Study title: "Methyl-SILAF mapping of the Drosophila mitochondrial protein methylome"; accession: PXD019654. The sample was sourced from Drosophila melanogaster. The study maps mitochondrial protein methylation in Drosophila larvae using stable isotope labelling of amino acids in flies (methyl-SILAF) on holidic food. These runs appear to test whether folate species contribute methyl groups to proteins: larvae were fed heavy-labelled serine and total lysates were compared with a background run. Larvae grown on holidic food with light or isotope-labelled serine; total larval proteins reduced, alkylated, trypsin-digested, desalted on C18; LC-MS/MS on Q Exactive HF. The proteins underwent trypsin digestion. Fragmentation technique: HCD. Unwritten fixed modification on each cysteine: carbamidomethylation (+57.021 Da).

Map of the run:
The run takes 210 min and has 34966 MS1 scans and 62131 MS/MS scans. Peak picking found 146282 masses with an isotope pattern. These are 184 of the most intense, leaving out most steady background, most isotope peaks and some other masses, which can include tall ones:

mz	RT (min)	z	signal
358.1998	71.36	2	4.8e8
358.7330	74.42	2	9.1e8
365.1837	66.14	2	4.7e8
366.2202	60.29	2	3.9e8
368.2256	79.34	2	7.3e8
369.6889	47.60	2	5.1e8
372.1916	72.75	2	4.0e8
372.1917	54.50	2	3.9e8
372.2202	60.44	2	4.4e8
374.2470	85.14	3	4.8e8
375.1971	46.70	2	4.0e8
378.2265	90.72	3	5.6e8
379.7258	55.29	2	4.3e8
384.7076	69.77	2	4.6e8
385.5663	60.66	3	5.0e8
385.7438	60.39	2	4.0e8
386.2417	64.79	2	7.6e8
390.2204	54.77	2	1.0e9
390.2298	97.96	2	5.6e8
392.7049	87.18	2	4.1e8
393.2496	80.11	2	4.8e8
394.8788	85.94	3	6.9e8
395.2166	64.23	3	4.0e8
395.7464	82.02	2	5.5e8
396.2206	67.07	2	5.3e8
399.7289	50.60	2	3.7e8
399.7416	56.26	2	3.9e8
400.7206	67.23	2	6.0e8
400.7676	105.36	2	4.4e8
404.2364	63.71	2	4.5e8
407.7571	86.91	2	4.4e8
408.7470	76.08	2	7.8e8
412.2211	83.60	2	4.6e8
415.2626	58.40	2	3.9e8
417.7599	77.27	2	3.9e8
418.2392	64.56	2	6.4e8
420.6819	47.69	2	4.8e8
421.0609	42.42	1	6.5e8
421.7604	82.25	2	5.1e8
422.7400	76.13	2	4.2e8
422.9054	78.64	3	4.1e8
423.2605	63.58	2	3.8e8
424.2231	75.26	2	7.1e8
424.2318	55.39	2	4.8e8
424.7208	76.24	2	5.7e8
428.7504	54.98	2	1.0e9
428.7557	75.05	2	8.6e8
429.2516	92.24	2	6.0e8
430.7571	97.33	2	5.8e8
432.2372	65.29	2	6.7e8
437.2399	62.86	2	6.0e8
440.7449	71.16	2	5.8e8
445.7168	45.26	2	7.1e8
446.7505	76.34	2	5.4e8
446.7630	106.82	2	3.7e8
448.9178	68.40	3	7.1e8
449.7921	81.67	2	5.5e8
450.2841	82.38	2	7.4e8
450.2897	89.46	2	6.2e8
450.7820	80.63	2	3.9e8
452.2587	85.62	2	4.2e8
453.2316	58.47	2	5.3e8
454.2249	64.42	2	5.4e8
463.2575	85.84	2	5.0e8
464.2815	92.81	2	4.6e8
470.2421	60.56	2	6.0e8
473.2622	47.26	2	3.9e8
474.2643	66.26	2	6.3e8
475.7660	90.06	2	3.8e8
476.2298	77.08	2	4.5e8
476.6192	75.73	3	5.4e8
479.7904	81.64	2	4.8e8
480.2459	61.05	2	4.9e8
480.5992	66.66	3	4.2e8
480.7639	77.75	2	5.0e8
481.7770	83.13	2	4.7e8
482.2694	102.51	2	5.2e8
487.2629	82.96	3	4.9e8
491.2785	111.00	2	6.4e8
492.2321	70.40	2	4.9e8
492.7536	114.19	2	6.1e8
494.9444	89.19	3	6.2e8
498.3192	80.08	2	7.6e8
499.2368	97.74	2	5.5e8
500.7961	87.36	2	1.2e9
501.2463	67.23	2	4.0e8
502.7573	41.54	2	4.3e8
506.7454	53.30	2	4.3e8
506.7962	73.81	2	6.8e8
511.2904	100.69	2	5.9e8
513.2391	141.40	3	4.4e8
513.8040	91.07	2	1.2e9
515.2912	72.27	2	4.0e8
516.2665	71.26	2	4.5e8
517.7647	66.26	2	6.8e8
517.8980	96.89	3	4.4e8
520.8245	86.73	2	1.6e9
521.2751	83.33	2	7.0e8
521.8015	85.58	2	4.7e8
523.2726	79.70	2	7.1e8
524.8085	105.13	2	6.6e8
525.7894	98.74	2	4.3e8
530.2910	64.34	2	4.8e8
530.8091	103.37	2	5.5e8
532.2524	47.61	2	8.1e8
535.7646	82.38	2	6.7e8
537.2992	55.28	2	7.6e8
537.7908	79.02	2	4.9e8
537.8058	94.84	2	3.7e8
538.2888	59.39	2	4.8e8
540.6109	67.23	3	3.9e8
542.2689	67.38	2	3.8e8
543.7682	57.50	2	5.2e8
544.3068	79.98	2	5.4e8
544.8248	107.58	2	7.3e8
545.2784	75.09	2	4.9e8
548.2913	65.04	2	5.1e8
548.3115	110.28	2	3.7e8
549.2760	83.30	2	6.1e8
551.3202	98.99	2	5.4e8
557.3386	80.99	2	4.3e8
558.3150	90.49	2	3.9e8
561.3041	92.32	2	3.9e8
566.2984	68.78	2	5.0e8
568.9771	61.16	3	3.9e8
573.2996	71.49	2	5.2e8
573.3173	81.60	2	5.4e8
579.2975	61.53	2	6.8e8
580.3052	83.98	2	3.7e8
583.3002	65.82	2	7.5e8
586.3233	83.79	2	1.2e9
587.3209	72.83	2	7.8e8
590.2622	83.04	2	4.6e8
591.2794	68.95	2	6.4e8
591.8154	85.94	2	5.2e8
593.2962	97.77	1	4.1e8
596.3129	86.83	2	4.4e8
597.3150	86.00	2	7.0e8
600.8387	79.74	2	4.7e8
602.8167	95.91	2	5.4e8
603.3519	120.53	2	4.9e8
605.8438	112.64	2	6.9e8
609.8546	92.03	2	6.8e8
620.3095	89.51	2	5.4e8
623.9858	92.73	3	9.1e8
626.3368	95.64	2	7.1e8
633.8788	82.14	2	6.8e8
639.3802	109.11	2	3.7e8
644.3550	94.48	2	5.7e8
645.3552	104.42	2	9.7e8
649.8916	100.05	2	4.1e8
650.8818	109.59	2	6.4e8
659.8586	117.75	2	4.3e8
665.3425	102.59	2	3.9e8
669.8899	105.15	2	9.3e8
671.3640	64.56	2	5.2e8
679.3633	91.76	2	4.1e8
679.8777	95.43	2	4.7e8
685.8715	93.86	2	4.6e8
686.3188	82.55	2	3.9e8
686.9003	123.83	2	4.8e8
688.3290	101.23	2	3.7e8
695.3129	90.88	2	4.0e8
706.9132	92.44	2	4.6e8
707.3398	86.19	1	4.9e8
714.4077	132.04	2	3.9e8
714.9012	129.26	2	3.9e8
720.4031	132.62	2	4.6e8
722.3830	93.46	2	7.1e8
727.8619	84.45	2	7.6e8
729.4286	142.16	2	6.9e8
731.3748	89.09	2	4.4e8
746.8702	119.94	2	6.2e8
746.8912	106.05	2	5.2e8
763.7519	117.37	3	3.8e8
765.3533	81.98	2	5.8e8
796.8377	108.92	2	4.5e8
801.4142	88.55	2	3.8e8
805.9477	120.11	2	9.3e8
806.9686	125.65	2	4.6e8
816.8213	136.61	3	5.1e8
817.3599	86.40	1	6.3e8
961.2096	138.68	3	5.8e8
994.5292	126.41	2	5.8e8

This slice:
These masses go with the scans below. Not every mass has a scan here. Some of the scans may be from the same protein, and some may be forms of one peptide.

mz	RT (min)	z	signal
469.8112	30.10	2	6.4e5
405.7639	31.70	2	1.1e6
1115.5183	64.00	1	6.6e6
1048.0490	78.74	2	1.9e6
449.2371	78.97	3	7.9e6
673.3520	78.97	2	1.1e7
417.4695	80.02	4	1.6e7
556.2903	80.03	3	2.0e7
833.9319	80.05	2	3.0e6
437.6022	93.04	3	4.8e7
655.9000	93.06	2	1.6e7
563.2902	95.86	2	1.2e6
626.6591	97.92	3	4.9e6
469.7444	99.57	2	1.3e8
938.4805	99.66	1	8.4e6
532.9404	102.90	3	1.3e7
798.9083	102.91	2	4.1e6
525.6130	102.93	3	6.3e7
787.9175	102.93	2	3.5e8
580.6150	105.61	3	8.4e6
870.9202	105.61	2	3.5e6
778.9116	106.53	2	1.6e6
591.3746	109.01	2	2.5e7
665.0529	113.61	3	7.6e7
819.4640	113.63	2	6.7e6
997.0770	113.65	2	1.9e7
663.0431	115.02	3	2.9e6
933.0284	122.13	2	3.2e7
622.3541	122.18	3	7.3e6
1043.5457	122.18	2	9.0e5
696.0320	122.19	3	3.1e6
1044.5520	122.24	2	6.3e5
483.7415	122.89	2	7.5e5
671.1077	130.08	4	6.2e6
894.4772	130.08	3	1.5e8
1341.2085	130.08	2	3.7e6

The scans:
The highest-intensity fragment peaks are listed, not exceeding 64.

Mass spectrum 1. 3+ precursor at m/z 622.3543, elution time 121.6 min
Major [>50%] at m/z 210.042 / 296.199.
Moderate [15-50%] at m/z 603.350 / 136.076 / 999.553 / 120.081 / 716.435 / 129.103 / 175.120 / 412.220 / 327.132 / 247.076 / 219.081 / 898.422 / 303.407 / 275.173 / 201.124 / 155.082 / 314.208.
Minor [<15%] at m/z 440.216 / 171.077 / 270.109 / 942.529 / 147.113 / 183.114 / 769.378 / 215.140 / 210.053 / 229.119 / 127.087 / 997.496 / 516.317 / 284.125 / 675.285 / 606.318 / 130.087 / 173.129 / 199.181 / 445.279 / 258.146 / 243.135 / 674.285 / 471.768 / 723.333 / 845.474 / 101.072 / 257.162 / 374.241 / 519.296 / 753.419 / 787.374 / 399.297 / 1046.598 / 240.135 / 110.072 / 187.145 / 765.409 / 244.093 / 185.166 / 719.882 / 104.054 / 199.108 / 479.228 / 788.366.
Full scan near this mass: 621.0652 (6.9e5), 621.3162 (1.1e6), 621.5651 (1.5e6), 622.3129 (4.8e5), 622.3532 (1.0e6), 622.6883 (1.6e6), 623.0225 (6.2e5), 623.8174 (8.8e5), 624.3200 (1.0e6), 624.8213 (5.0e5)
Peak labels:
Q immonium: 101.072
y1-H2O: 129.103
y1-NH3: 130.087
y1: 147.113
a2: 173.129
b2-H2O: 183.114
b2: 201.124
y2-H2O: 257.162
y2-NH3: 258.146
internal PGD: 270.109
y2: 275.173
internal GPE: 284.125
b3-H2O: 296.199
b3: 314.208
internal PGDG: 327.132
y3: 374.241
internal PGDGI: 440.216
y4: 445.279
y9++: 471.768
y5: 516.317
y6: 603.350
y7: 716.435
y15++: 719.882
b8: 753.419
y8: 845.474
y9: 942.529
y10: 999.553
Top candidate: VTLIPGDGIGPEISAAVQK (99%)

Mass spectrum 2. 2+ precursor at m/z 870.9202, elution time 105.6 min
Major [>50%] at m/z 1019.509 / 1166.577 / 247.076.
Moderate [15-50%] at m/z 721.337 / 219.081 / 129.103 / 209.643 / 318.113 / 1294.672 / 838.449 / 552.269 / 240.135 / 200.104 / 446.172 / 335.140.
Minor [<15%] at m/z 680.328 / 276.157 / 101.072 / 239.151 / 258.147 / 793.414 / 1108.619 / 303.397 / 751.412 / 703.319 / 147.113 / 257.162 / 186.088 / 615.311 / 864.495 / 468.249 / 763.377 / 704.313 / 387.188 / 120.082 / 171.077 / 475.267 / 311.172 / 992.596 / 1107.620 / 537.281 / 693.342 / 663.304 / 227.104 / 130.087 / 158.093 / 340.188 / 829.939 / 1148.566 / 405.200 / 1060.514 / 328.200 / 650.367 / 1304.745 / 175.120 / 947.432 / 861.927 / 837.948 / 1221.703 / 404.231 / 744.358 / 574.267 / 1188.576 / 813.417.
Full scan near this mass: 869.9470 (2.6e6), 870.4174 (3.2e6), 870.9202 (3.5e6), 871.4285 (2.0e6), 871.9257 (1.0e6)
Peak labels:
Q immonium: 101.072
F immonium: 120.082
y1-H2O: 129.103
y1-NH3: 130.087
y1: 147.113
internal AQ: 200.104
a2: 219.081
internal PE: 227.104
b2: 247.076
internal QK: 257.162
y2-H2O: 258.147
y2: 276.157
b3: 318.113
internal AQK: 328.200
internal PEI: 340.188
y3-H2O: 387.188
internal QKF: 404.231
y3: 405.200
b4: 446.172
internal PEIQ: 468.249
internal AQKF: 475.267
y4: 552.269
b5: 574.267
y5-NH3: 663.304
y5: 680.328
a6: 693.342
b6-H2O: 703.319
b6-NH3: 704.313
b6: 721.337
internal PEIQFE: 744.358
y6: 793.414
b8: 947.432
y8: 1019.509
b9: 1060.514
y9-H2O: 1148.566
y9: 1166.577
b10: 1188.576
y10: 1294.672
Top candidate: DMAQKFPEIQFEEK selected as M+1 (99%)

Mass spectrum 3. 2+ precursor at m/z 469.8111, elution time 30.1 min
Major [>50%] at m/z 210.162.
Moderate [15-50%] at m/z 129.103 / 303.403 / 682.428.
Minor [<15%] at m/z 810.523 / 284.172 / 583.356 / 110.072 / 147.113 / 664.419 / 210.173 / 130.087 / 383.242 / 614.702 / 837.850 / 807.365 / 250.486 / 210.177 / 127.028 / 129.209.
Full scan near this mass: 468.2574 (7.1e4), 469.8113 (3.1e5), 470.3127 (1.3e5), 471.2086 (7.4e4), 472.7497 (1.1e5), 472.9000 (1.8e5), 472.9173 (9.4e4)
Peak labels:
H immonium: 110.072
y1-H2O: 129.103
y1-NH3: 130.087
y1: 147.113
y2: 284.172
y3: 383.242
y5: 583.356
y6-H2O: 664.419
y6: 682.428
y7: 810.523
Top candidate: KKVTVVHK (99%)

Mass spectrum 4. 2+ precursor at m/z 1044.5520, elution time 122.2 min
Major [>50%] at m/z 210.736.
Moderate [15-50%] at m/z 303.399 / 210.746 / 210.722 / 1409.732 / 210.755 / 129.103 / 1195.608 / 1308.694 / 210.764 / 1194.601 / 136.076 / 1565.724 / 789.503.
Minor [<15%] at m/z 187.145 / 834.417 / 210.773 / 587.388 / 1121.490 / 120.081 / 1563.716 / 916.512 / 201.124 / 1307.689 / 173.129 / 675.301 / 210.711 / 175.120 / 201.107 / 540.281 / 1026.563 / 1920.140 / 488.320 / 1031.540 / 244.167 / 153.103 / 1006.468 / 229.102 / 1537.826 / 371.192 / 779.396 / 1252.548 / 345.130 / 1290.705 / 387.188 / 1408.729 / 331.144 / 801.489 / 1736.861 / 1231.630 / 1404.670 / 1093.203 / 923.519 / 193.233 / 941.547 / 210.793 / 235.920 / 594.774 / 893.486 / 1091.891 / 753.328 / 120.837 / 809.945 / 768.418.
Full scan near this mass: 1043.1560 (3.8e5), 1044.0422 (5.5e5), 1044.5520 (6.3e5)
Peak labels:
Y immonium: 136.076
a2: 173.129
y1: 175.120
b2: 201.124
b4: 387.188
y4: 488.320
y5: 587.388
b7: 779.396
y7: 801.489
y8: 916.512
y9: 1031.540
y10: 1194.601
y10 iso1: 1195.608
y11: 1307.689
y11 iso1: 1308.694
y12: 1408.729
y12 iso1: 1409.732
Top candidate: SLEGYKTLYDDVDVVTIR selected as M+2 (99%)

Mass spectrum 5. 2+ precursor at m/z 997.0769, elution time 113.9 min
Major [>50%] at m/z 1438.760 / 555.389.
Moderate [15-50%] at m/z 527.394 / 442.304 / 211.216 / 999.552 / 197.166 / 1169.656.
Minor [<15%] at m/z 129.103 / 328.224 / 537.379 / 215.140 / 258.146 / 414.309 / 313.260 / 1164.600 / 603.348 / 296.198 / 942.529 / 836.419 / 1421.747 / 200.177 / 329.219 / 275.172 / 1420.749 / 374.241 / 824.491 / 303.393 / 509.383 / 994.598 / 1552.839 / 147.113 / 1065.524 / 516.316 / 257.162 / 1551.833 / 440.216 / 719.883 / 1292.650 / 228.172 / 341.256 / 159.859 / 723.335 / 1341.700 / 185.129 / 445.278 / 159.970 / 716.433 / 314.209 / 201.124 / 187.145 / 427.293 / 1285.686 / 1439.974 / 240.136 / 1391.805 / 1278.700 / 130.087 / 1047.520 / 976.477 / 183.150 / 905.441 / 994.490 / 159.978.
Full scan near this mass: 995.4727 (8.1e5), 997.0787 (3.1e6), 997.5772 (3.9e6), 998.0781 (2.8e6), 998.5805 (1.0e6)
Compared with scan 1, this peptide measures about 128.10 Da heavier. Shared peaks include that scan's y3, y4, y5, y6, y7, y9, y10 and y15++. Moved by the same mass: that scan's b2 to 329.219 (b3 here), b3 to 442.304 (b4 here).
Peak labels:
y1-H2O: 129.103
y1-NH3: 130.087
y1: 147.113
internal TL-CO: 187.145
a2: 200.177
internal VT: 201.124
internal TL: 215.140
b2: 228.172
y2-H2O: 257.162
y2-NH3: 258.146
y2: 275.172
internal VTL-H2O: 296.198
internal VTL: 314.209
internal TLI: 328.224
b3: 329.219
y3: 374.241
a4: 414.309
internal VTLI: 427.293
internal PGDGI: 440.216
b4: 442.304
y4: 445.278
y5: 516.316
a5: 527.394
b5-H2O: 537.379
b5: 555.389
y6: 603.348
y7: 716.433
y15++: 719.883
b8: 824.491
y9: 942.529
b10: 994.598
y10: 999.552
y12: 1169.656
y14: 1341.700
y15-H2O: 1420.749
y15-H2O iso1: 1421.747
y15: 1438.760
y16: 1551.833
y16 iso1: 1552.839
Top candidate: KVTLIPGDGIGPEISAAVQK (99%)

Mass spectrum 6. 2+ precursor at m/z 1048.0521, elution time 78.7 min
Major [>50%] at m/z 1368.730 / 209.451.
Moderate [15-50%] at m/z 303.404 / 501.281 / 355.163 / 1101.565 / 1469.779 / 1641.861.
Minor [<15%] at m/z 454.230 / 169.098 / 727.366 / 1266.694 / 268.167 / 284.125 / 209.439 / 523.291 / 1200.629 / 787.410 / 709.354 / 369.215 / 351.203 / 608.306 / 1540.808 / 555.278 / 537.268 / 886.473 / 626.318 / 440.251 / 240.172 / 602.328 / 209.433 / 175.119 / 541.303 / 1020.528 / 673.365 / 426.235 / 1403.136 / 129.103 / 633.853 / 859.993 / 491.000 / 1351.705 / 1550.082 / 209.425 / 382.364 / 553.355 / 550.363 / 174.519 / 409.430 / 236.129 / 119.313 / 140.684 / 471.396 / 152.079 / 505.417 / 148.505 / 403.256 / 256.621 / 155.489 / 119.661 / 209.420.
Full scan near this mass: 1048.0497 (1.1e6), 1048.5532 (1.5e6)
Peak labels:
internal AP: 169.098
y1: 175.119
internal PAV: 268.167
b3: 284.125
b4: 355.163
internal PAVT: 369.215
a5: 426.235
internal PAVTA: 440.251
b5: 454.230
y5: 501.281
b6-H2O: 537.268
internal PAVTAT: 541.303
b6: 555.278
y6: 602.328
b7-H2O: 608.306
b7: 626.318
y7: 673.365
b8-H2O: 709.354
b8: 727.366
y8: 787.410
y9: 886.473
y11: 1101.565
y12: 1200.629
y14-NH3: 1351.705
y14: 1368.730
y15: 1469.779
y16: 1540.808
y17: 1641.861
Top candidate: DAPAVTATPAVSQVNATPAASR (99%)

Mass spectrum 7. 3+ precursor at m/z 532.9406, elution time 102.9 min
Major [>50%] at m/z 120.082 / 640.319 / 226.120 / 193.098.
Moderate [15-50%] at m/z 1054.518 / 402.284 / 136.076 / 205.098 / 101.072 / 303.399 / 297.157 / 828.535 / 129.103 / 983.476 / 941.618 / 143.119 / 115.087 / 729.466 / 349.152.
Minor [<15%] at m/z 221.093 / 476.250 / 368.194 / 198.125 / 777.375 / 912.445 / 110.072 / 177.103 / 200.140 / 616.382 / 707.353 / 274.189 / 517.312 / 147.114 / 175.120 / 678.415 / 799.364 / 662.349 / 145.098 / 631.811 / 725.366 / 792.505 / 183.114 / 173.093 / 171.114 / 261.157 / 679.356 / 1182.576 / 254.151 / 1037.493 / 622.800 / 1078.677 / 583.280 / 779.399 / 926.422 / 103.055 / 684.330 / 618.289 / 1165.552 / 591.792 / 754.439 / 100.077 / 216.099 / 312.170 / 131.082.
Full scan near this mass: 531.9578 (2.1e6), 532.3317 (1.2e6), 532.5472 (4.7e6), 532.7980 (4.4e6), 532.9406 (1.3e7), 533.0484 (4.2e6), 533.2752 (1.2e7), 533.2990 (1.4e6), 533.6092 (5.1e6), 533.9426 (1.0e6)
Peak labels:
Q immonium: 101.072
F immonium: 120.082
y1-H2O: 129.103
y2++: 131.082
y1: 147.114
y3-NH3++: 173.093
a2: 177.103
b2: 205.098
y2: 261.157
internal PQA: 297.157
internal PQAA: 368.194
y4: 476.250
y11-NH3++: 583.280
y11++: 591.792
internal PQAAID(na): 618.289
y12-NH3++: 631.811
y12++: 640.319
y6: 662.349
y14++: 725.366
y7: 799.364
y8: 912.445
y9: 983.476
y10-NH3: 1037.493
y10: 1054.518
y11-NH3: 1165.552
y11: 1182.576
Top candidate: FGIPQAAIDSVNTNK + a sodium ion in place of a proton (+21.982 Da) (site open) (90%)

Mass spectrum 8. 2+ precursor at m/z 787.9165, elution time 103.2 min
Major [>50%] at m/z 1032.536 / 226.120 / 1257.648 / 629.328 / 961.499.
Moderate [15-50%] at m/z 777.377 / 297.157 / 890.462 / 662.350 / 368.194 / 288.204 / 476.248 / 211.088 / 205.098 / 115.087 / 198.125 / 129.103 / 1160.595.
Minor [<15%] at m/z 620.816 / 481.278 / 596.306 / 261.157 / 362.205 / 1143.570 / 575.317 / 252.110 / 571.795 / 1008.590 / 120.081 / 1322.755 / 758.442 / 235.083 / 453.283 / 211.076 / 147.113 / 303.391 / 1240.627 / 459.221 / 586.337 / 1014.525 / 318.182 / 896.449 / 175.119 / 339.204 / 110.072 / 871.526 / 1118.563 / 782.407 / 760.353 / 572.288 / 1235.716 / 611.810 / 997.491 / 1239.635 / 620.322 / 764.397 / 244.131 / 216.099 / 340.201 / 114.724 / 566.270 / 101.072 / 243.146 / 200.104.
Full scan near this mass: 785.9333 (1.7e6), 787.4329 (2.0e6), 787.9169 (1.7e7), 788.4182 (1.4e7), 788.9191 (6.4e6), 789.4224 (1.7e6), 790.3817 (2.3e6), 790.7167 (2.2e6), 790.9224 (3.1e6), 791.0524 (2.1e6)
Compared with scan 7, the neutral mass is about 21.98 Da lighter. Shared peaks include that scan's b2, y1, y2, y4 and y6. Moved by the same mass: scan 7's y7 to 777.377, y8 to 890.462, y9 to 961.499, y10 to 1032.536, y11 to 1160.595.
Peak labels:
Q immonium: 101.072
F immonium: 120.081
y1-H2O: 129.103
y1: 147.113
internal PQ-CO: 198.125
internal QA: 200.104
b2: 205.098
internal NT: 216.099
internal PQ: 226.120
y2-H2O: 243.146
y2-NH3: 244.131
y2: 261.157
internal PQA: 297.157
b3: 318.182
internal IPQ: 339.204
y3: 362.205
internal PQAA: 368.194
y4-NH3: 459.221
y4: 476.248
internal PQAAI: 481.278
y11-H2O++: 571.795
y11-NH3++: 572.288
y5: 575.317
internal PQAAID: 596.306
y12-H2O++: 620.322
y12-NH3++: 620.816
y12++: 629.328
y6: 662.350
y7-NH3: 760.353
y7: 777.377
y8: 890.462
b9-NH3: 896.449
y9: 961.499
y10-H2O: 1014.525
y10: 1032.536
y11-NH3: 1143.570
y11: 1160.595
y12-H2O: 1239.635
y12-NH3: 1240.627
y12: 1257.648
Top candidate: FGIPQAAIDSVNTNK (99%)

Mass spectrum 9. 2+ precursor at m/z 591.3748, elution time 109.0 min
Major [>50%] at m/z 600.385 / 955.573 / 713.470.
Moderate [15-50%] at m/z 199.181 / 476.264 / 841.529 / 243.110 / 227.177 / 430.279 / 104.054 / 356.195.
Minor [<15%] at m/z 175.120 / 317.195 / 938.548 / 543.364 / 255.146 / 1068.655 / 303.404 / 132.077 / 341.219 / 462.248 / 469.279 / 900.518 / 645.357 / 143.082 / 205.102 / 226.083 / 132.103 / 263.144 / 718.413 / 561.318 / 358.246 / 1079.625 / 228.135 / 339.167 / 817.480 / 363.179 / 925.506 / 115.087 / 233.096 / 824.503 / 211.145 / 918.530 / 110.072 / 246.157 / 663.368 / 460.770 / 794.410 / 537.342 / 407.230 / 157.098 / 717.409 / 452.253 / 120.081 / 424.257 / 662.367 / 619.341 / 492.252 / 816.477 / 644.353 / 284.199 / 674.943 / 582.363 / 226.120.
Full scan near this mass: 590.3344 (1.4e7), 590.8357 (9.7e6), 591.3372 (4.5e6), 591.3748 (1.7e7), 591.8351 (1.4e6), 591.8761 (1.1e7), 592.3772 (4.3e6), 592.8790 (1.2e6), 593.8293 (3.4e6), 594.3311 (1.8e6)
Peak labels:
internal AA-CO: 115.087
internal AA: 143.082
y1: 175.120
a2: 199.181
b2: 227.177
internal LN: 228.135
internal NQ: 243.110
y2: 246.157
internal LGL: 284.199
y3: 317.195
b3: 341.219
internal LNQ: 356.195
y4: 430.279
b4-NH3: 452.253
b4: 469.279
y5: 543.364
b5: 582.363
y6: 600.385
y7: 713.470
y8-NH3: 824.503
y8: 841.529
y9-NH3: 938.548
y9: 955.573
y10: 1068.655
Top candidate: ILNQLGLIAAR (99%)

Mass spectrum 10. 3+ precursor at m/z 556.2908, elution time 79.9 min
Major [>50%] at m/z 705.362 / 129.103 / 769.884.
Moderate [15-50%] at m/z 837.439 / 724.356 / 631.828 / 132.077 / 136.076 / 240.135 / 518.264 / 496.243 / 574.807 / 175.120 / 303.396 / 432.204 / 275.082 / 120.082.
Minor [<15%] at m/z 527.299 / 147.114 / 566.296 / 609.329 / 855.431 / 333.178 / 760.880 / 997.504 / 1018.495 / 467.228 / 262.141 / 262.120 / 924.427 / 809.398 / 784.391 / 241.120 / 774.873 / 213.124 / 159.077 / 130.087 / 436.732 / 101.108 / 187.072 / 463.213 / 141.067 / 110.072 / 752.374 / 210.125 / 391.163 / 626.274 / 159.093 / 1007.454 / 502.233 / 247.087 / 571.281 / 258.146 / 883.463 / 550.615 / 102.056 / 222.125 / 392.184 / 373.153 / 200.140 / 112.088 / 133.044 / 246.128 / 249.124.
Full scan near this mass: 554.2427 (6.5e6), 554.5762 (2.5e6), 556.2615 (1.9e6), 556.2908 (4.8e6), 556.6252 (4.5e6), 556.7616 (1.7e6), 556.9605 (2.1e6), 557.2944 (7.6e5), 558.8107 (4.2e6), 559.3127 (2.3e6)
Peak labels:
a1: 101.108
E immonium: 102.056
R-NH3 immonium: 112.088
F immonium: 120.082
C(cam) immonium: 133.044
Y immonium: 136.076
y1: 175.120
b2-H2O: 240.135
b2-NH3: 241.120
b2: 258.146
internal FN: 262.120
internal EFN-H2O: 373.153
internal EFN: 391.163
y3: 432.204
y7++: 436.732
b4-NH3: 502.233
y8++: 518.264
p-NH3+++: 550.615
y9-NH3++: 566.296
y4-NH3: 571.281
y9++: 574.807
b10-H2O++: 609.329
y10++: 631.828
y11++: 705.362
y12-H2O++: 760.880
y12++: 769.884
y6-NH3: 784.391
y7-NH3: 855.431
y8-NH3: 1018.495
Top candidate: KEFNLYANVRPCR (99%)

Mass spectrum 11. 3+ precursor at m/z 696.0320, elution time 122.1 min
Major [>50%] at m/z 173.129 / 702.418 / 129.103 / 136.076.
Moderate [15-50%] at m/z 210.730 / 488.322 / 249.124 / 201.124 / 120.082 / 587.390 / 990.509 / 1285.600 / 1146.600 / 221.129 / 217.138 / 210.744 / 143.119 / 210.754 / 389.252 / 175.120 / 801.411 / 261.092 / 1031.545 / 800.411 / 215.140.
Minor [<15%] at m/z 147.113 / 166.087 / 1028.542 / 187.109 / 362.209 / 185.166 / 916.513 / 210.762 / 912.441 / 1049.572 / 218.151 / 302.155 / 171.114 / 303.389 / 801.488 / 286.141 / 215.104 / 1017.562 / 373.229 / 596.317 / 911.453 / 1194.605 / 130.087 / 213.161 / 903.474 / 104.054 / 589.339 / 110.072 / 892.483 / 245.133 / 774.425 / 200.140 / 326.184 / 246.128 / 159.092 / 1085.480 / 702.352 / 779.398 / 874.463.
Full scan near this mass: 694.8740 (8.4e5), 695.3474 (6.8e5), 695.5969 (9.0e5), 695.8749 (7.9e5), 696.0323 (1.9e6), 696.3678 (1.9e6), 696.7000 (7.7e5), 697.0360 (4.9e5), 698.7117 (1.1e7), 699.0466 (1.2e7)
Peak labels:
Y immonium: 136.076
a2: 173.129
y1: 175.120
b2: 201.124
y3: 389.252
y4: 488.322
y5: 587.390
y6: 702.418
b7: 779.398
y7: 801.488
b8-H2O: 874.463
b8: 892.483
y8: 916.513
y9: 1031.545
y10: 1194.605
b11: 1285.600
Top candidate: SLEGYKTLYDDVDVVTIR (99%)

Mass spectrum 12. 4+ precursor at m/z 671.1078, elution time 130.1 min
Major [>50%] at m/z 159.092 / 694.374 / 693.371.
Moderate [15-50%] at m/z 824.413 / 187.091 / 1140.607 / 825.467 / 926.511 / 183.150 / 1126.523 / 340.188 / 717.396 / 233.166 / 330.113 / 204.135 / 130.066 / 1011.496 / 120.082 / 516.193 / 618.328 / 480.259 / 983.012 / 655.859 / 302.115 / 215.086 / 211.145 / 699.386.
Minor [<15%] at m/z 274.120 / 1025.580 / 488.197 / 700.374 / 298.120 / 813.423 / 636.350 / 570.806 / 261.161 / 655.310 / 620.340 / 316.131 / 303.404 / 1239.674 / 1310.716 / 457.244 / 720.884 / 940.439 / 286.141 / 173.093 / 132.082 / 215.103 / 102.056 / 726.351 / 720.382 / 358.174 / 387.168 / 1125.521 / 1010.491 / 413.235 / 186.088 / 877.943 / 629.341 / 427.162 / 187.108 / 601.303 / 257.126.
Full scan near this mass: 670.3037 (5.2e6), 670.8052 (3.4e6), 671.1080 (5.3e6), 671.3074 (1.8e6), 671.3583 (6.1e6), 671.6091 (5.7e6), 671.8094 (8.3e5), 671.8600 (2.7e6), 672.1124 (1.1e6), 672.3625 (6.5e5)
Peak labels:
E immonium: 102.056
F immonium: 120.082
W immonium: 159.092
internal TA: 173.093
internal PI-CO: 183.150
internal AN: 186.088
y2-NH3: 187.108
y2: 204.135
internal PI: 211.145
internal VD: 215.103
a2: 233.166
internal AAN: 257.126
b2: 261.161
internal AVD: 286.141
internal EW-H2O: 298.120
internal EW: 316.131
internal PIE: 340.188
internal TAAN: 358.174
internal WEA: 387.168
y8++: 413.235
y11++: 570.806
b6-NH3: 601.303
b6: 618.328
y12++: 620.340
y6: 629.341
internal PIEWE: 655.310
y13++: 655.859
b7-H2O: 699.386
b7-NH3: 700.374
b7: 717.396
y14++: 720.382
y14++ iso1: 720.884
internal PIEWEA: 726.351
y15++: 813.423
y8: 825.467
y16++: 877.943
y9: 926.511
y18++: 983.012
y10: 1025.580
y11: 1140.607
y12: 1239.674
y13: 1310.716
Top candidate: IFTAANVPIEWEAVDVTPVRGPDGK (99%)

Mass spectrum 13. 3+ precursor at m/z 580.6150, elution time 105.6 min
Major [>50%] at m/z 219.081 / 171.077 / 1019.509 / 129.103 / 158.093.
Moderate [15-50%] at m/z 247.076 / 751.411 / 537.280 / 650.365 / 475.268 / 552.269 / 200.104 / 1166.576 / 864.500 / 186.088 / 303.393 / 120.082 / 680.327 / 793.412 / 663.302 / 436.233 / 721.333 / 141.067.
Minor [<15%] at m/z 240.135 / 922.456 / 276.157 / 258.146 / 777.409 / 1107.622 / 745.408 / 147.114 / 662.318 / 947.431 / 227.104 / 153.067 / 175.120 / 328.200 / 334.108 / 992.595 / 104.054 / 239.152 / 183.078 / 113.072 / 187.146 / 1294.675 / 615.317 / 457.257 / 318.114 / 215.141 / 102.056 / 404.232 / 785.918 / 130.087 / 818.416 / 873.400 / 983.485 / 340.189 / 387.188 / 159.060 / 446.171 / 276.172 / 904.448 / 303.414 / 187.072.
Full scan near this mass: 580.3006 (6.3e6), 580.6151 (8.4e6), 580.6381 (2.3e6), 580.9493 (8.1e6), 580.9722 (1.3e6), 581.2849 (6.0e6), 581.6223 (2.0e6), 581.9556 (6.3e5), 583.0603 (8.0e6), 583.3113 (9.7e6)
Peak labels:
E immonium: 102.056
M immonium: 104.054
F immonium: 120.082
y1-H2O: 129.103
y1-NH3: 130.087
y1: 147.114
internal AQ: 200.104
a2: 219.081
internal PE: 227.104
b2: 247.076
y2-H2O: 258.146
y2: 276.157
internal KF: 276.172
b3: 318.114
internal AQK: 328.200
internal PEI: 340.189
y3-H2O: 387.188
internal QKF: 404.232
b4: 446.171
internal AQKF: 475.268
y4: 552.269
internal PEIQF: 615.317
y5-H2O: 662.318
y5-NH3: 663.302
y5: 680.327
b6: 721.333
y6: 793.412
y7-H2O: 904.448
y7: 922.456
b8: 947.431
y8: 1019.509
y9: 1166.576
y10: 1294.675
Top candidate: DMAQKFPEIQFEEK (90%)
Likely co-fragmented peptide: NAGEM(ox)IDKLTLTFNR (3+, m/z 580.30): y1 175.120, b2 186.088, y3 436.233, y4 537.280, y5 650.365, y6 751.411, y7 864.500, y8 992.595, y9 1107.622

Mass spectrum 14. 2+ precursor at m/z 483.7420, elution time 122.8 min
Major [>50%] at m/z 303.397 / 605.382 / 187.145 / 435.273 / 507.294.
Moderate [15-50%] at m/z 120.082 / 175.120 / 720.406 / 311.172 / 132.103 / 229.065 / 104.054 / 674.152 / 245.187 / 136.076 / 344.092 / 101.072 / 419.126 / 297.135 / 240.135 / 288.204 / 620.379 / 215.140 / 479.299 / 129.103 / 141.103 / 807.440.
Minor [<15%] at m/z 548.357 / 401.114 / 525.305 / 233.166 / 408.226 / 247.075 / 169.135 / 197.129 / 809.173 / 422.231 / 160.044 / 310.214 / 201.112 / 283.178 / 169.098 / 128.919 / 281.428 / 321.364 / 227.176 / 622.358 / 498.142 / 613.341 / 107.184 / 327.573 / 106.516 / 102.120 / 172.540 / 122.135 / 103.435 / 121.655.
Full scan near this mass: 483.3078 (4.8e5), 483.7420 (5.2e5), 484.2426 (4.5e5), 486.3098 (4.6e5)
Peak labels:
M immonium: 104.054
F immonium: 120.082
b1: 160.044
y1: 175.120
b2-H2O: 229.065
b2: 247.075
y2: 288.204
b3-H2O: 344.092
b4-H2O: 401.114
b4: 419.126
y3: 435.273
y4: 548.357
y5: 605.382
y6: 720.406
y7: 807.440
Top candidate: (fo)-MSDGLFLR (90%)

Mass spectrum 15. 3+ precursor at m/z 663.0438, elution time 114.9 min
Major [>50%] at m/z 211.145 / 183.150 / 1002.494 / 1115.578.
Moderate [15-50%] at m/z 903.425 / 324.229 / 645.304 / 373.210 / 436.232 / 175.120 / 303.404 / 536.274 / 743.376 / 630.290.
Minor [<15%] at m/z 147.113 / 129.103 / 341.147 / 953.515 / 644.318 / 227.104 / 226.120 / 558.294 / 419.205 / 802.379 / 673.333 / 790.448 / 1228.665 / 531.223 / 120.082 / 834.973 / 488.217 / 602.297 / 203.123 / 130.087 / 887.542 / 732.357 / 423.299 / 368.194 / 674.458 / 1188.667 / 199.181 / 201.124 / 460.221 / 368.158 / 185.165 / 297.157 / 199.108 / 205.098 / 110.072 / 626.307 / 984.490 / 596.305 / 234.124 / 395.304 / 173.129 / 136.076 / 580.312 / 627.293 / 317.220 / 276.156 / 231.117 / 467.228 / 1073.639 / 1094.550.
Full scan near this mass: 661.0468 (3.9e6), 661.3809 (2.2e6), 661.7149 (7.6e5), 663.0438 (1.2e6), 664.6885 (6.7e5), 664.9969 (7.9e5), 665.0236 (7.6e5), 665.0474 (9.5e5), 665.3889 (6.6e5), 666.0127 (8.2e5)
Peak labels:
F immonium: 120.082
y1-H2O: 129.103
y1-NH3: 130.087
y1: 147.113
b2: 205.098
y3: 317.220
y16++: 834.973
y8: 887.542
y10: 1073.639
y11: 1188.667
Top candidate: FGIPQAAIDSVNTNKIGLK selected as M+1 (90%)

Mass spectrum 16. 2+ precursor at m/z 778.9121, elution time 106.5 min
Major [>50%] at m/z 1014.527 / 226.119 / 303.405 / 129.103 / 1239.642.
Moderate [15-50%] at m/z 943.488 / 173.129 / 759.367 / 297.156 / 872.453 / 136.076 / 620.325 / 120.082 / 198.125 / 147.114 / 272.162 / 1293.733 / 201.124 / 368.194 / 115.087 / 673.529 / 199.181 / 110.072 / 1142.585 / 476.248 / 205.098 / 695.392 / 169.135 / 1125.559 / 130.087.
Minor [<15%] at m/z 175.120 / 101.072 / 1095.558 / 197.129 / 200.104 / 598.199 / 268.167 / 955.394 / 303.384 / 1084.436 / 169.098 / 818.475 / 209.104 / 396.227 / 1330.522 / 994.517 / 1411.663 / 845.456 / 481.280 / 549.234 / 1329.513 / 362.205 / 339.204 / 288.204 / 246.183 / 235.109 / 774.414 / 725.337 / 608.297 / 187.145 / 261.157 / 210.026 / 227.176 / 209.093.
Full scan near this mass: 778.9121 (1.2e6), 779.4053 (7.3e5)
Against scan 8, the neutral mass is about 18.01 Da lighter. Recurring here: that scan's b2, y1, y2, y3 and y4. Shifted by that mass: that scan's y7 to 759.367, y8 to 872.453, y9 to 943.488, y10 to 1014.527, y11 to 1142.585.
Peak labels:
Q immonium: 101.072
F immonium: 120.082
y1-H2O: 129.103
y1-NH3: 130.087
y1: 147.114
b2: 205.098
y2: 261.157
internal GIP: 268.167
internal PQA: 297.156
internal IPQ: 339.204
y3: 362.205
internal PQAA: 368.194
internal GIPQ: 396.227
y4: 476.248
internal PQAAI: 481.280
y12++: 620.325
y7: 759.367
y8: 872.453
y9: 943.488
y10: 1014.527
y11-NH3: 1125.559
y11: 1142.585
y12: 1239.642
Top candidate: FGIPQAAID(-h2o)SVNTNK (70%); or FGIPQAAIDS(-h2o)VNTNK (15%)
Localization is not certain.

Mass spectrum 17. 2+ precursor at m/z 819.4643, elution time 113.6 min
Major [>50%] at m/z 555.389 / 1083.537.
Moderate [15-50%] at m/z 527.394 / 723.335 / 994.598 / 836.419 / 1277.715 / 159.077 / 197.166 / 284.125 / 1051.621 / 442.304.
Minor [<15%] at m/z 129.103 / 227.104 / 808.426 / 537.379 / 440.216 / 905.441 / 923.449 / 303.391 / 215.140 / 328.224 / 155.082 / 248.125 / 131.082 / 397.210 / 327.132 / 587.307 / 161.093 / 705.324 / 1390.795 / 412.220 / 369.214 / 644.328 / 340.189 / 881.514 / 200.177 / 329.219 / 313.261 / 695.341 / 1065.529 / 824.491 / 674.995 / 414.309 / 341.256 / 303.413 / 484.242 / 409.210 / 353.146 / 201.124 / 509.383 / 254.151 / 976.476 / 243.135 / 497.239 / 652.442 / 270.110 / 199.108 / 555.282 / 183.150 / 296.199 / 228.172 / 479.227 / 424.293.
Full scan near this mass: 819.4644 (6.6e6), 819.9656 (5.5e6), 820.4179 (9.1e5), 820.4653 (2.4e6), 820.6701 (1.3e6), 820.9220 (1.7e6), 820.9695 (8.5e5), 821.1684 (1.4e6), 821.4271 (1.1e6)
Relative to scan 5, the neutral mass is about 355.23 Da lighter. The two peak together, so the shorter may have broken off the longer in the ion source. Shared peaks include that scan's b2, b3, b4, b5, b8 and b10. Moved by the same mass: scan 5's y5 to 161.093 (y2 here), y6 to 248.125 (y3 here), y9 to 587.307 (y6 here), y10 to 644.328 (y7 here), y15 to 1083.537 (y12 here).
Peak labels:
internal SA-CO: 131.082
internal PG: 155.082
internal SA: 159.077
y2: 161.093
internal PE-CO: 199.108
a2: 200.177
internal VT: 201.124
internal TL: 215.140
internal PE: 227.104
b2: 228.172
internal EI: 243.135
y3: 248.125
internal PGD: 270.110
internal GPE: 284.125
internal PGDG: 327.132
internal TLI: 328.224
b3: 329.219
internal PEI: 340.189
internal IGPE: 397.210
a4: 414.309
b4-H2O: 424.293
internal PGDGI: 440.216
b4: 442.304
internal PGDGIG: 497.239
a5: 527.394
b5-H2O: 537.379
b5: 555.389
y6: 587.307
y7: 644.328
b6: 652.442
b8: 824.491
b9: 881.514
b10: 994.598
b11: 1051.621
y12-H2O: 1065.529
y12: 1083.537
b13: 1277.715
b14: 1390.795
Top candidate: KVTLIPGDGIGPEISAA (99%)

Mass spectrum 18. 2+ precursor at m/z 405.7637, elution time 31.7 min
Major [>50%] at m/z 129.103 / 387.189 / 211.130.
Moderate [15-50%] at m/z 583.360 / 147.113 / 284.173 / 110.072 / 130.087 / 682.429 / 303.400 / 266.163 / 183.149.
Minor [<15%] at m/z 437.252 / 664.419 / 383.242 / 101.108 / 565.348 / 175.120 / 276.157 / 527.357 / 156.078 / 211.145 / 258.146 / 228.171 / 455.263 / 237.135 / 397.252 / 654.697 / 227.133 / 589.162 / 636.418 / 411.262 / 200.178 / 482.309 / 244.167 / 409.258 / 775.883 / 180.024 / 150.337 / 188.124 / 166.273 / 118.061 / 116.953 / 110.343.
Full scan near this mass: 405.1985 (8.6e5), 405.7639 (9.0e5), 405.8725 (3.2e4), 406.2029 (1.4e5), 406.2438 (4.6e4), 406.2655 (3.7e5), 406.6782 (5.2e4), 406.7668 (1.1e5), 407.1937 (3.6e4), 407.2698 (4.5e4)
Relative to scan 3, this peptide measures about 128.09 Da lighter. Shared peaks include that scan's y1, y2, y3, y5 and y6.
Peak labels:
a1: 101.108
H immonium: 110.072
y1-H2O: 129.103
y1-NH3: 130.087
y1: 147.113
a2: 200.178
b2-NH3: 211.145
b2: 228.171
internal VH: 237.135
y2-H2O: 266.163
y2: 284.173
y3: 383.242
p-NH3++: 397.252
b4-NH3: 411.262
internal TVVH: 437.252
y4: 482.309
b5: 527.357
y5-H2O: 565.348
y5: 583.360
a6: 636.418
b6: 664.419
y6: 682.429
Top candidate: KVTVVHK (99%)

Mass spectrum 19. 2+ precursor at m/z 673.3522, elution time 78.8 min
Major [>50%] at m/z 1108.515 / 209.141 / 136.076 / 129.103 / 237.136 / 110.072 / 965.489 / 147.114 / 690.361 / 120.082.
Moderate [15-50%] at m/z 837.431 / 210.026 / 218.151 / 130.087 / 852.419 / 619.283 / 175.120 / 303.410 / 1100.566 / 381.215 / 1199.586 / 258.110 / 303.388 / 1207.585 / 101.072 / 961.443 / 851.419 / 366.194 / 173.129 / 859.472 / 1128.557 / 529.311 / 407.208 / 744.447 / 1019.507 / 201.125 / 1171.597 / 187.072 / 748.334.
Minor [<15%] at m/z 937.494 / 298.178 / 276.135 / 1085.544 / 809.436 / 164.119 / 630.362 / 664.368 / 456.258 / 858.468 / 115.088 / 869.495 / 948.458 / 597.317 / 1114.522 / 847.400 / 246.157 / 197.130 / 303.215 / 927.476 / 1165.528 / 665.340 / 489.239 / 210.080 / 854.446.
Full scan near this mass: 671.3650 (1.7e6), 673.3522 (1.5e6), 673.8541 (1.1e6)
Peak labels:
Q immonium: 101.072
F immonium: 120.082
y1-H2O: 129.103
y1-NH3: 130.087
Y immonium: 136.076
y1: 147.114
y2-NH3: 201.125
y2: 218.151
y3: 381.215
b4: 456.258
b6: 690.361
a7: 809.436
b7: 837.431
a8: 937.494
b8-NH3: 948.458
b8: 965.489
a9: 1100.566
b9: 1128.557
a10: 1171.597
b10: 1199.586
Top candidate: RVAEYAFQYAK (99%)

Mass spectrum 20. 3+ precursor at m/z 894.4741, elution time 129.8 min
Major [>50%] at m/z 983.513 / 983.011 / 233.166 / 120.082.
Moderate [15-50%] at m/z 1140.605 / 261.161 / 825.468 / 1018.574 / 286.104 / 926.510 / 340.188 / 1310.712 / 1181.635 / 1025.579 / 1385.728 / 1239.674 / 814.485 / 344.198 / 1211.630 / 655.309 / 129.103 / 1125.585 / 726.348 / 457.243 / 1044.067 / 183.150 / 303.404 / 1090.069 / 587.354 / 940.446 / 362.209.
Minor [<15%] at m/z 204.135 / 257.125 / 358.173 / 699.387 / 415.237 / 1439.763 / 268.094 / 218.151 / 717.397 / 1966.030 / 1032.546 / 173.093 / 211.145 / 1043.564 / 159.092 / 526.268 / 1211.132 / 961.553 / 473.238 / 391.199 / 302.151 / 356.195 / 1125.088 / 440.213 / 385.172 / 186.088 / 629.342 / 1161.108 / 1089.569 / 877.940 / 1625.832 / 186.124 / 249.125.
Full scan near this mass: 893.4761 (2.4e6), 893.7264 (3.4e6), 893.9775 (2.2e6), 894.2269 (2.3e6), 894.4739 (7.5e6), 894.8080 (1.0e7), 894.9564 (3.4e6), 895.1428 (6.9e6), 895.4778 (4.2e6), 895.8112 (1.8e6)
Same neutral mass as scan 12, at another charge and at about the same time. The peaks in common include scan 12's y8, y9, y10, y11, y12, y13, y16++ and y18++.
Peak labels:
F immonium: 120.082
y1-H2O: 129.103
W immonium: 159.092
internal TA: 173.093
internal PI-CO: 183.150
internal AN: 186.088
y2-H2O: 186.124
y2: 204.135
internal PI: 211.145
a2: 233.166
internal FT: 249.125
internal AAN: 257.125
b2: 261.161
internal PIE: 340.188
b3-H2O: 344.198
y7-NH3++: 356.195
internal TAAN: 358.173
b3: 362.209
internal FTAA: 391.199
b4-H2O: 415.237
y5: 473.238
internal PIEW: 526.268
y6: 629.342
internal PIEWE: 655.309
b7-H2O: 699.387
b7: 717.397
internal PIEWEA: 726.348
y8: 825.468
y16++: 877.940
y9: 926.510
y18++: 983.011
y18++ iso1: 983.513
y10: 1025.579
y19++: 1032.546
y20++: 1089.569
y20++ iso1: 1090.069
y21++: 1125.088
y21++ iso1: 1125.585
y11: 1140.605
y23++: 1211.132
y23++ iso1: 1211.630
y12: 1239.674
y13: 1310.712
y14: 1439.763
y15: 1625.832
Top candidate: IFTAANVPIEWEAVDVTPVRGPDGK (99%)
Likely co-fragmented peptide: DSTVGFYGFGGIGQAIAK (2+, m/z 894.46): y2 218.151, y6 587.354, y9 814.485, y10 961.553, y11 1018.574, y12 1181.635, y14 1385.728

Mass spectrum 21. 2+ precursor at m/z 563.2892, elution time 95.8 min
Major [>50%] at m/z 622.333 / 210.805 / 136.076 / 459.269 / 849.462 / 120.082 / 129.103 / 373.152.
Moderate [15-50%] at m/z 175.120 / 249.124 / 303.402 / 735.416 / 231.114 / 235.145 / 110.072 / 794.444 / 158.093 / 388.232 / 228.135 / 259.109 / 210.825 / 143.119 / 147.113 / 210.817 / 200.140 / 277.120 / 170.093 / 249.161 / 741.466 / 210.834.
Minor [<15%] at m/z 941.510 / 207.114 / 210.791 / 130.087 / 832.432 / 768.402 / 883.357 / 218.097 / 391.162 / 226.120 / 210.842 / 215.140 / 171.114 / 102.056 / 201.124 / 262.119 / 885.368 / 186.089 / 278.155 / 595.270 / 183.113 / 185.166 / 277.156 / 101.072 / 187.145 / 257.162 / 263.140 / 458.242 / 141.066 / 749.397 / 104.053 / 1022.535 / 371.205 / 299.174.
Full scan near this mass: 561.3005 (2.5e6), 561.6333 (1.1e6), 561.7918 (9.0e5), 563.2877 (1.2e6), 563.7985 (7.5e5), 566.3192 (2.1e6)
Peak labels:
a1: 102.056
F immonium: 120.082
Y immonium: 136.076
y1-NH3: 158.093
y1: 175.120
internal AN: 186.089
internal NL-CO: 200.140
internal NL: 228.135
a2: 249.124
internal LY-CO: 249.161
y2-NH3: 257.162
b2-H2O: 259.109
internal FN: 262.119
b2: 277.120
internal LY: 277.156
y3-NH3: 371.205
b3-H2O: 373.152
y3: 388.232
b3: 391.162
y4: 459.269
y5: 622.333
y6: 735.416
y7-NH3: 832.432
y7: 849.462
Top candidate: EFNLYANVR (99%)

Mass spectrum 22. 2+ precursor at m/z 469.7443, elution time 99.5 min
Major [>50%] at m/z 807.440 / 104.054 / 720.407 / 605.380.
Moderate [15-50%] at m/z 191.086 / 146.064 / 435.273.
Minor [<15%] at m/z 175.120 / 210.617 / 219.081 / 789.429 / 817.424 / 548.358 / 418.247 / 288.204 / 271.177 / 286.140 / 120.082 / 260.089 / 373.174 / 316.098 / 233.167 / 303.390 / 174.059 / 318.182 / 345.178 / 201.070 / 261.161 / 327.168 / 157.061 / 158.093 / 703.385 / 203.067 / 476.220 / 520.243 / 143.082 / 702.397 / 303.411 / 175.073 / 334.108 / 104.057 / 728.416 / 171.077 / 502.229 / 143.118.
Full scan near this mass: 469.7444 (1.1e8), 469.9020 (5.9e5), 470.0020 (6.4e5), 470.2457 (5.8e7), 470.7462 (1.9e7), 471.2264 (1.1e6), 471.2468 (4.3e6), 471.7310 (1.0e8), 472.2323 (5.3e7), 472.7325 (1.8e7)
Against scan 14, this peptide measures about 28.00 Da lighter. Recurring here: that scan's y1, y2, y3, y4, y5, y6 and y7. Shifted by that mass: that scan's b2 to 219.081.
Peak labels:
M immonium: 104.054
F immonium: 120.082
y1-NH3: 158.093
internal SD-CO: 175.073
y1: 175.120
a2: 191.086
b2-H2O: 201.070
internal SD: 203.067
b2: 219.081
internal LF-CO: 233.167
internal SDG: 260.089
internal LF: 261.161
y2-NH3: 271.177
internal DGL: 286.140
y2: 288.204
b3-H2O: 316.098
internal GLF: 318.182
b3: 334.108
internal SDGL: 373.174
y3-NH3: 418.247
y3: 435.273
y4: 548.358
y5: 605.380
y6-H2O: 702.397
y6-NH3: 703.385
y6: 720.407
y7-H2O: 789.429
y7: 807.440
Top candidate: MSDGLFLR (99%)

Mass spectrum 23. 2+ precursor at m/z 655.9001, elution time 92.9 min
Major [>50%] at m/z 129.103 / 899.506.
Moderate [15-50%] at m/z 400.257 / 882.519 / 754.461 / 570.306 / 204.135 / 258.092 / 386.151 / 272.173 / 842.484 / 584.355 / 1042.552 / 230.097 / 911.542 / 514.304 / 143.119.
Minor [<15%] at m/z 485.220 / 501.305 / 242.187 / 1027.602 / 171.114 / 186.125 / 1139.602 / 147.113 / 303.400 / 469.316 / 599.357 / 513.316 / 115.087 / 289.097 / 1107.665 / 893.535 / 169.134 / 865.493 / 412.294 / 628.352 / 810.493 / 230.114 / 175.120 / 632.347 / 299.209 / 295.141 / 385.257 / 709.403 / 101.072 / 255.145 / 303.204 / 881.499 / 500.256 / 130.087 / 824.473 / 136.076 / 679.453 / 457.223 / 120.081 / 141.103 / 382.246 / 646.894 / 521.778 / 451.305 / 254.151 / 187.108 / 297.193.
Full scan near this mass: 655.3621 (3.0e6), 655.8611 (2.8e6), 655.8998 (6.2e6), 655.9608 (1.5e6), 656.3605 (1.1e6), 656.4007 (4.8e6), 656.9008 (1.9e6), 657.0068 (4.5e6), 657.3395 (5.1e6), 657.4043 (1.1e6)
Peak labels:
y1-H2O: 129.103
y1-NH3: 130.087
a2: 143.119
y1: 147.113
b2: 171.114
y2-H2O: 186.125
y2-NH3: 187.108
y2: 204.135
internal PVG: 254.151
internal GLK: 299.209
y3: 303.204
y4-H2O: 382.246
y4: 400.257
b4: 412.294
b5-H2O: 451.305
b5: 469.316
y5: 501.305
y10++: 514.304
y12++: 599.357
y6: 632.347
p-H2O++: 646.894
b7: 679.453
b8: 810.493
y8-H2O: 824.473
y8: 842.484
y9-H2O: 881.499
b9-H2O: 893.535
y9: 899.506
b9: 911.542
y10: 1027.602
b11: 1107.665
Top candidate: IGLKGPLMTPVGK (99%)

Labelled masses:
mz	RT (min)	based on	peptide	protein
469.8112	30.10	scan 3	KKVTVVHK	Idh3a
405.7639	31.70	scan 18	KVTVVHK	Idh3a
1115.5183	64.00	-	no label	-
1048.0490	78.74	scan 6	DAPAVTATPAVSQVNATPAASR	Idh3a
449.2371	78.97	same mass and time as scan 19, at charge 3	RVAEYAFQYAK	Idh3a
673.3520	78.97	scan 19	RVAEYAFQYAK	Idh3a
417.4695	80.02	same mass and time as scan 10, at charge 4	KEFNLYANVRPCR	Idh3a
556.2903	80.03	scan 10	KEFNLYANVRPCR	Idh3a
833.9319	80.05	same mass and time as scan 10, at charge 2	KEFNLYANVRPCR	Idh3a
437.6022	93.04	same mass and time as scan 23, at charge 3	IGLKGPLMTPVGK	Idh3a
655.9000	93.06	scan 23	IGLKGPLMTPVGK	Idh3a
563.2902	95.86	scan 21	EFNLYANVR	Idh3a
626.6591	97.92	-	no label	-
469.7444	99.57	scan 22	MSDGLFLR	Idh3a
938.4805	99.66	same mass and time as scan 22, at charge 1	MSDGLFLR	Idh3a
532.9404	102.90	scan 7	FGIPQAAIDSVNTNK plus a sodium ion in place of a proton (+21.982 Da), site not determined	Idh3a
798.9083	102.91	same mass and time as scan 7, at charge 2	FGIPQAAIDSVNTNK, carrying a sodium ion in place of a proton (+21.982 Da) at an undetermined site	Idh3a
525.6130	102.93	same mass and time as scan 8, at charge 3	FGIPQAAIDSVNTNK	Idh3a
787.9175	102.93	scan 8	FGIPQAAIDSVNTNK	Idh3a
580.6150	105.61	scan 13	DMAQKFPEIQFEEK	Idh3a
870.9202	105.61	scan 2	DMAQKFPEIQFEEK selected as M+1	Idh3a
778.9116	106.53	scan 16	FGIPQAAID(-h2o)SVNTNK (site uncertain)	Idh3a
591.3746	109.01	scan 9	ILNQLGLIAAR	Idh3a
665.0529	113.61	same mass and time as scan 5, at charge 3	KVTLIPGDGIGPEISAAVQK	Idh3a
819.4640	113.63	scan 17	KVTLIPGDGIGPEISAA	Idh3a
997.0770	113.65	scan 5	KVTLIPGDGIGPEISAAVQK	Idh3a
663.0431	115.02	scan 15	FGIPQAAIDSVNTNKIGLK selected as M+1	Idh3a
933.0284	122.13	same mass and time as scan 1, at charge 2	VTLIPGDGIGPEISAAVQK	Idh3a
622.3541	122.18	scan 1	VTLIPGDGIGPEISAAVQK	Idh3a
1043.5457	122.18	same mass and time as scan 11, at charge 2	SLEGYKTLYDDVDVVTIR	Idh3a
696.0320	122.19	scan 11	SLEGYKTLYDDVDVVTIR	Idh3a
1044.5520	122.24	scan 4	SLEGYKTLYDDVDVVTIR selected as M+2	Idh3a
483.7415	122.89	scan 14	(fo)-MSDGLFLR	Idh3a
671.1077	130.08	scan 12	IFTAANVPIEWEAVDVTPVRGPDGK	Idh3a
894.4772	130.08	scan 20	IFTAANVPIEWEAVDVTPVRGPDGK	Idh3a
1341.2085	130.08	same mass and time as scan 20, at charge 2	IFTAANVPIEWEAVDVTPVRGPDGK	Idh3a

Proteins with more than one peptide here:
- Scans 1, 2, 3, 4, 5, 6, 7, 8, 9, 10, 11, 12, 13, 14, 15, 16, 17, 18, 19, 20, 21, 22 and 23: 17 peptides of Probable isocitrate dehydrogenase [NAD] subunit alpha, mitochondrial (Idh3a, Q9VWH4). These scans cover residues 9-41, 49-121, 132-162, 194-204, 209-216, 222-229 and 233-246 of its 377 residues.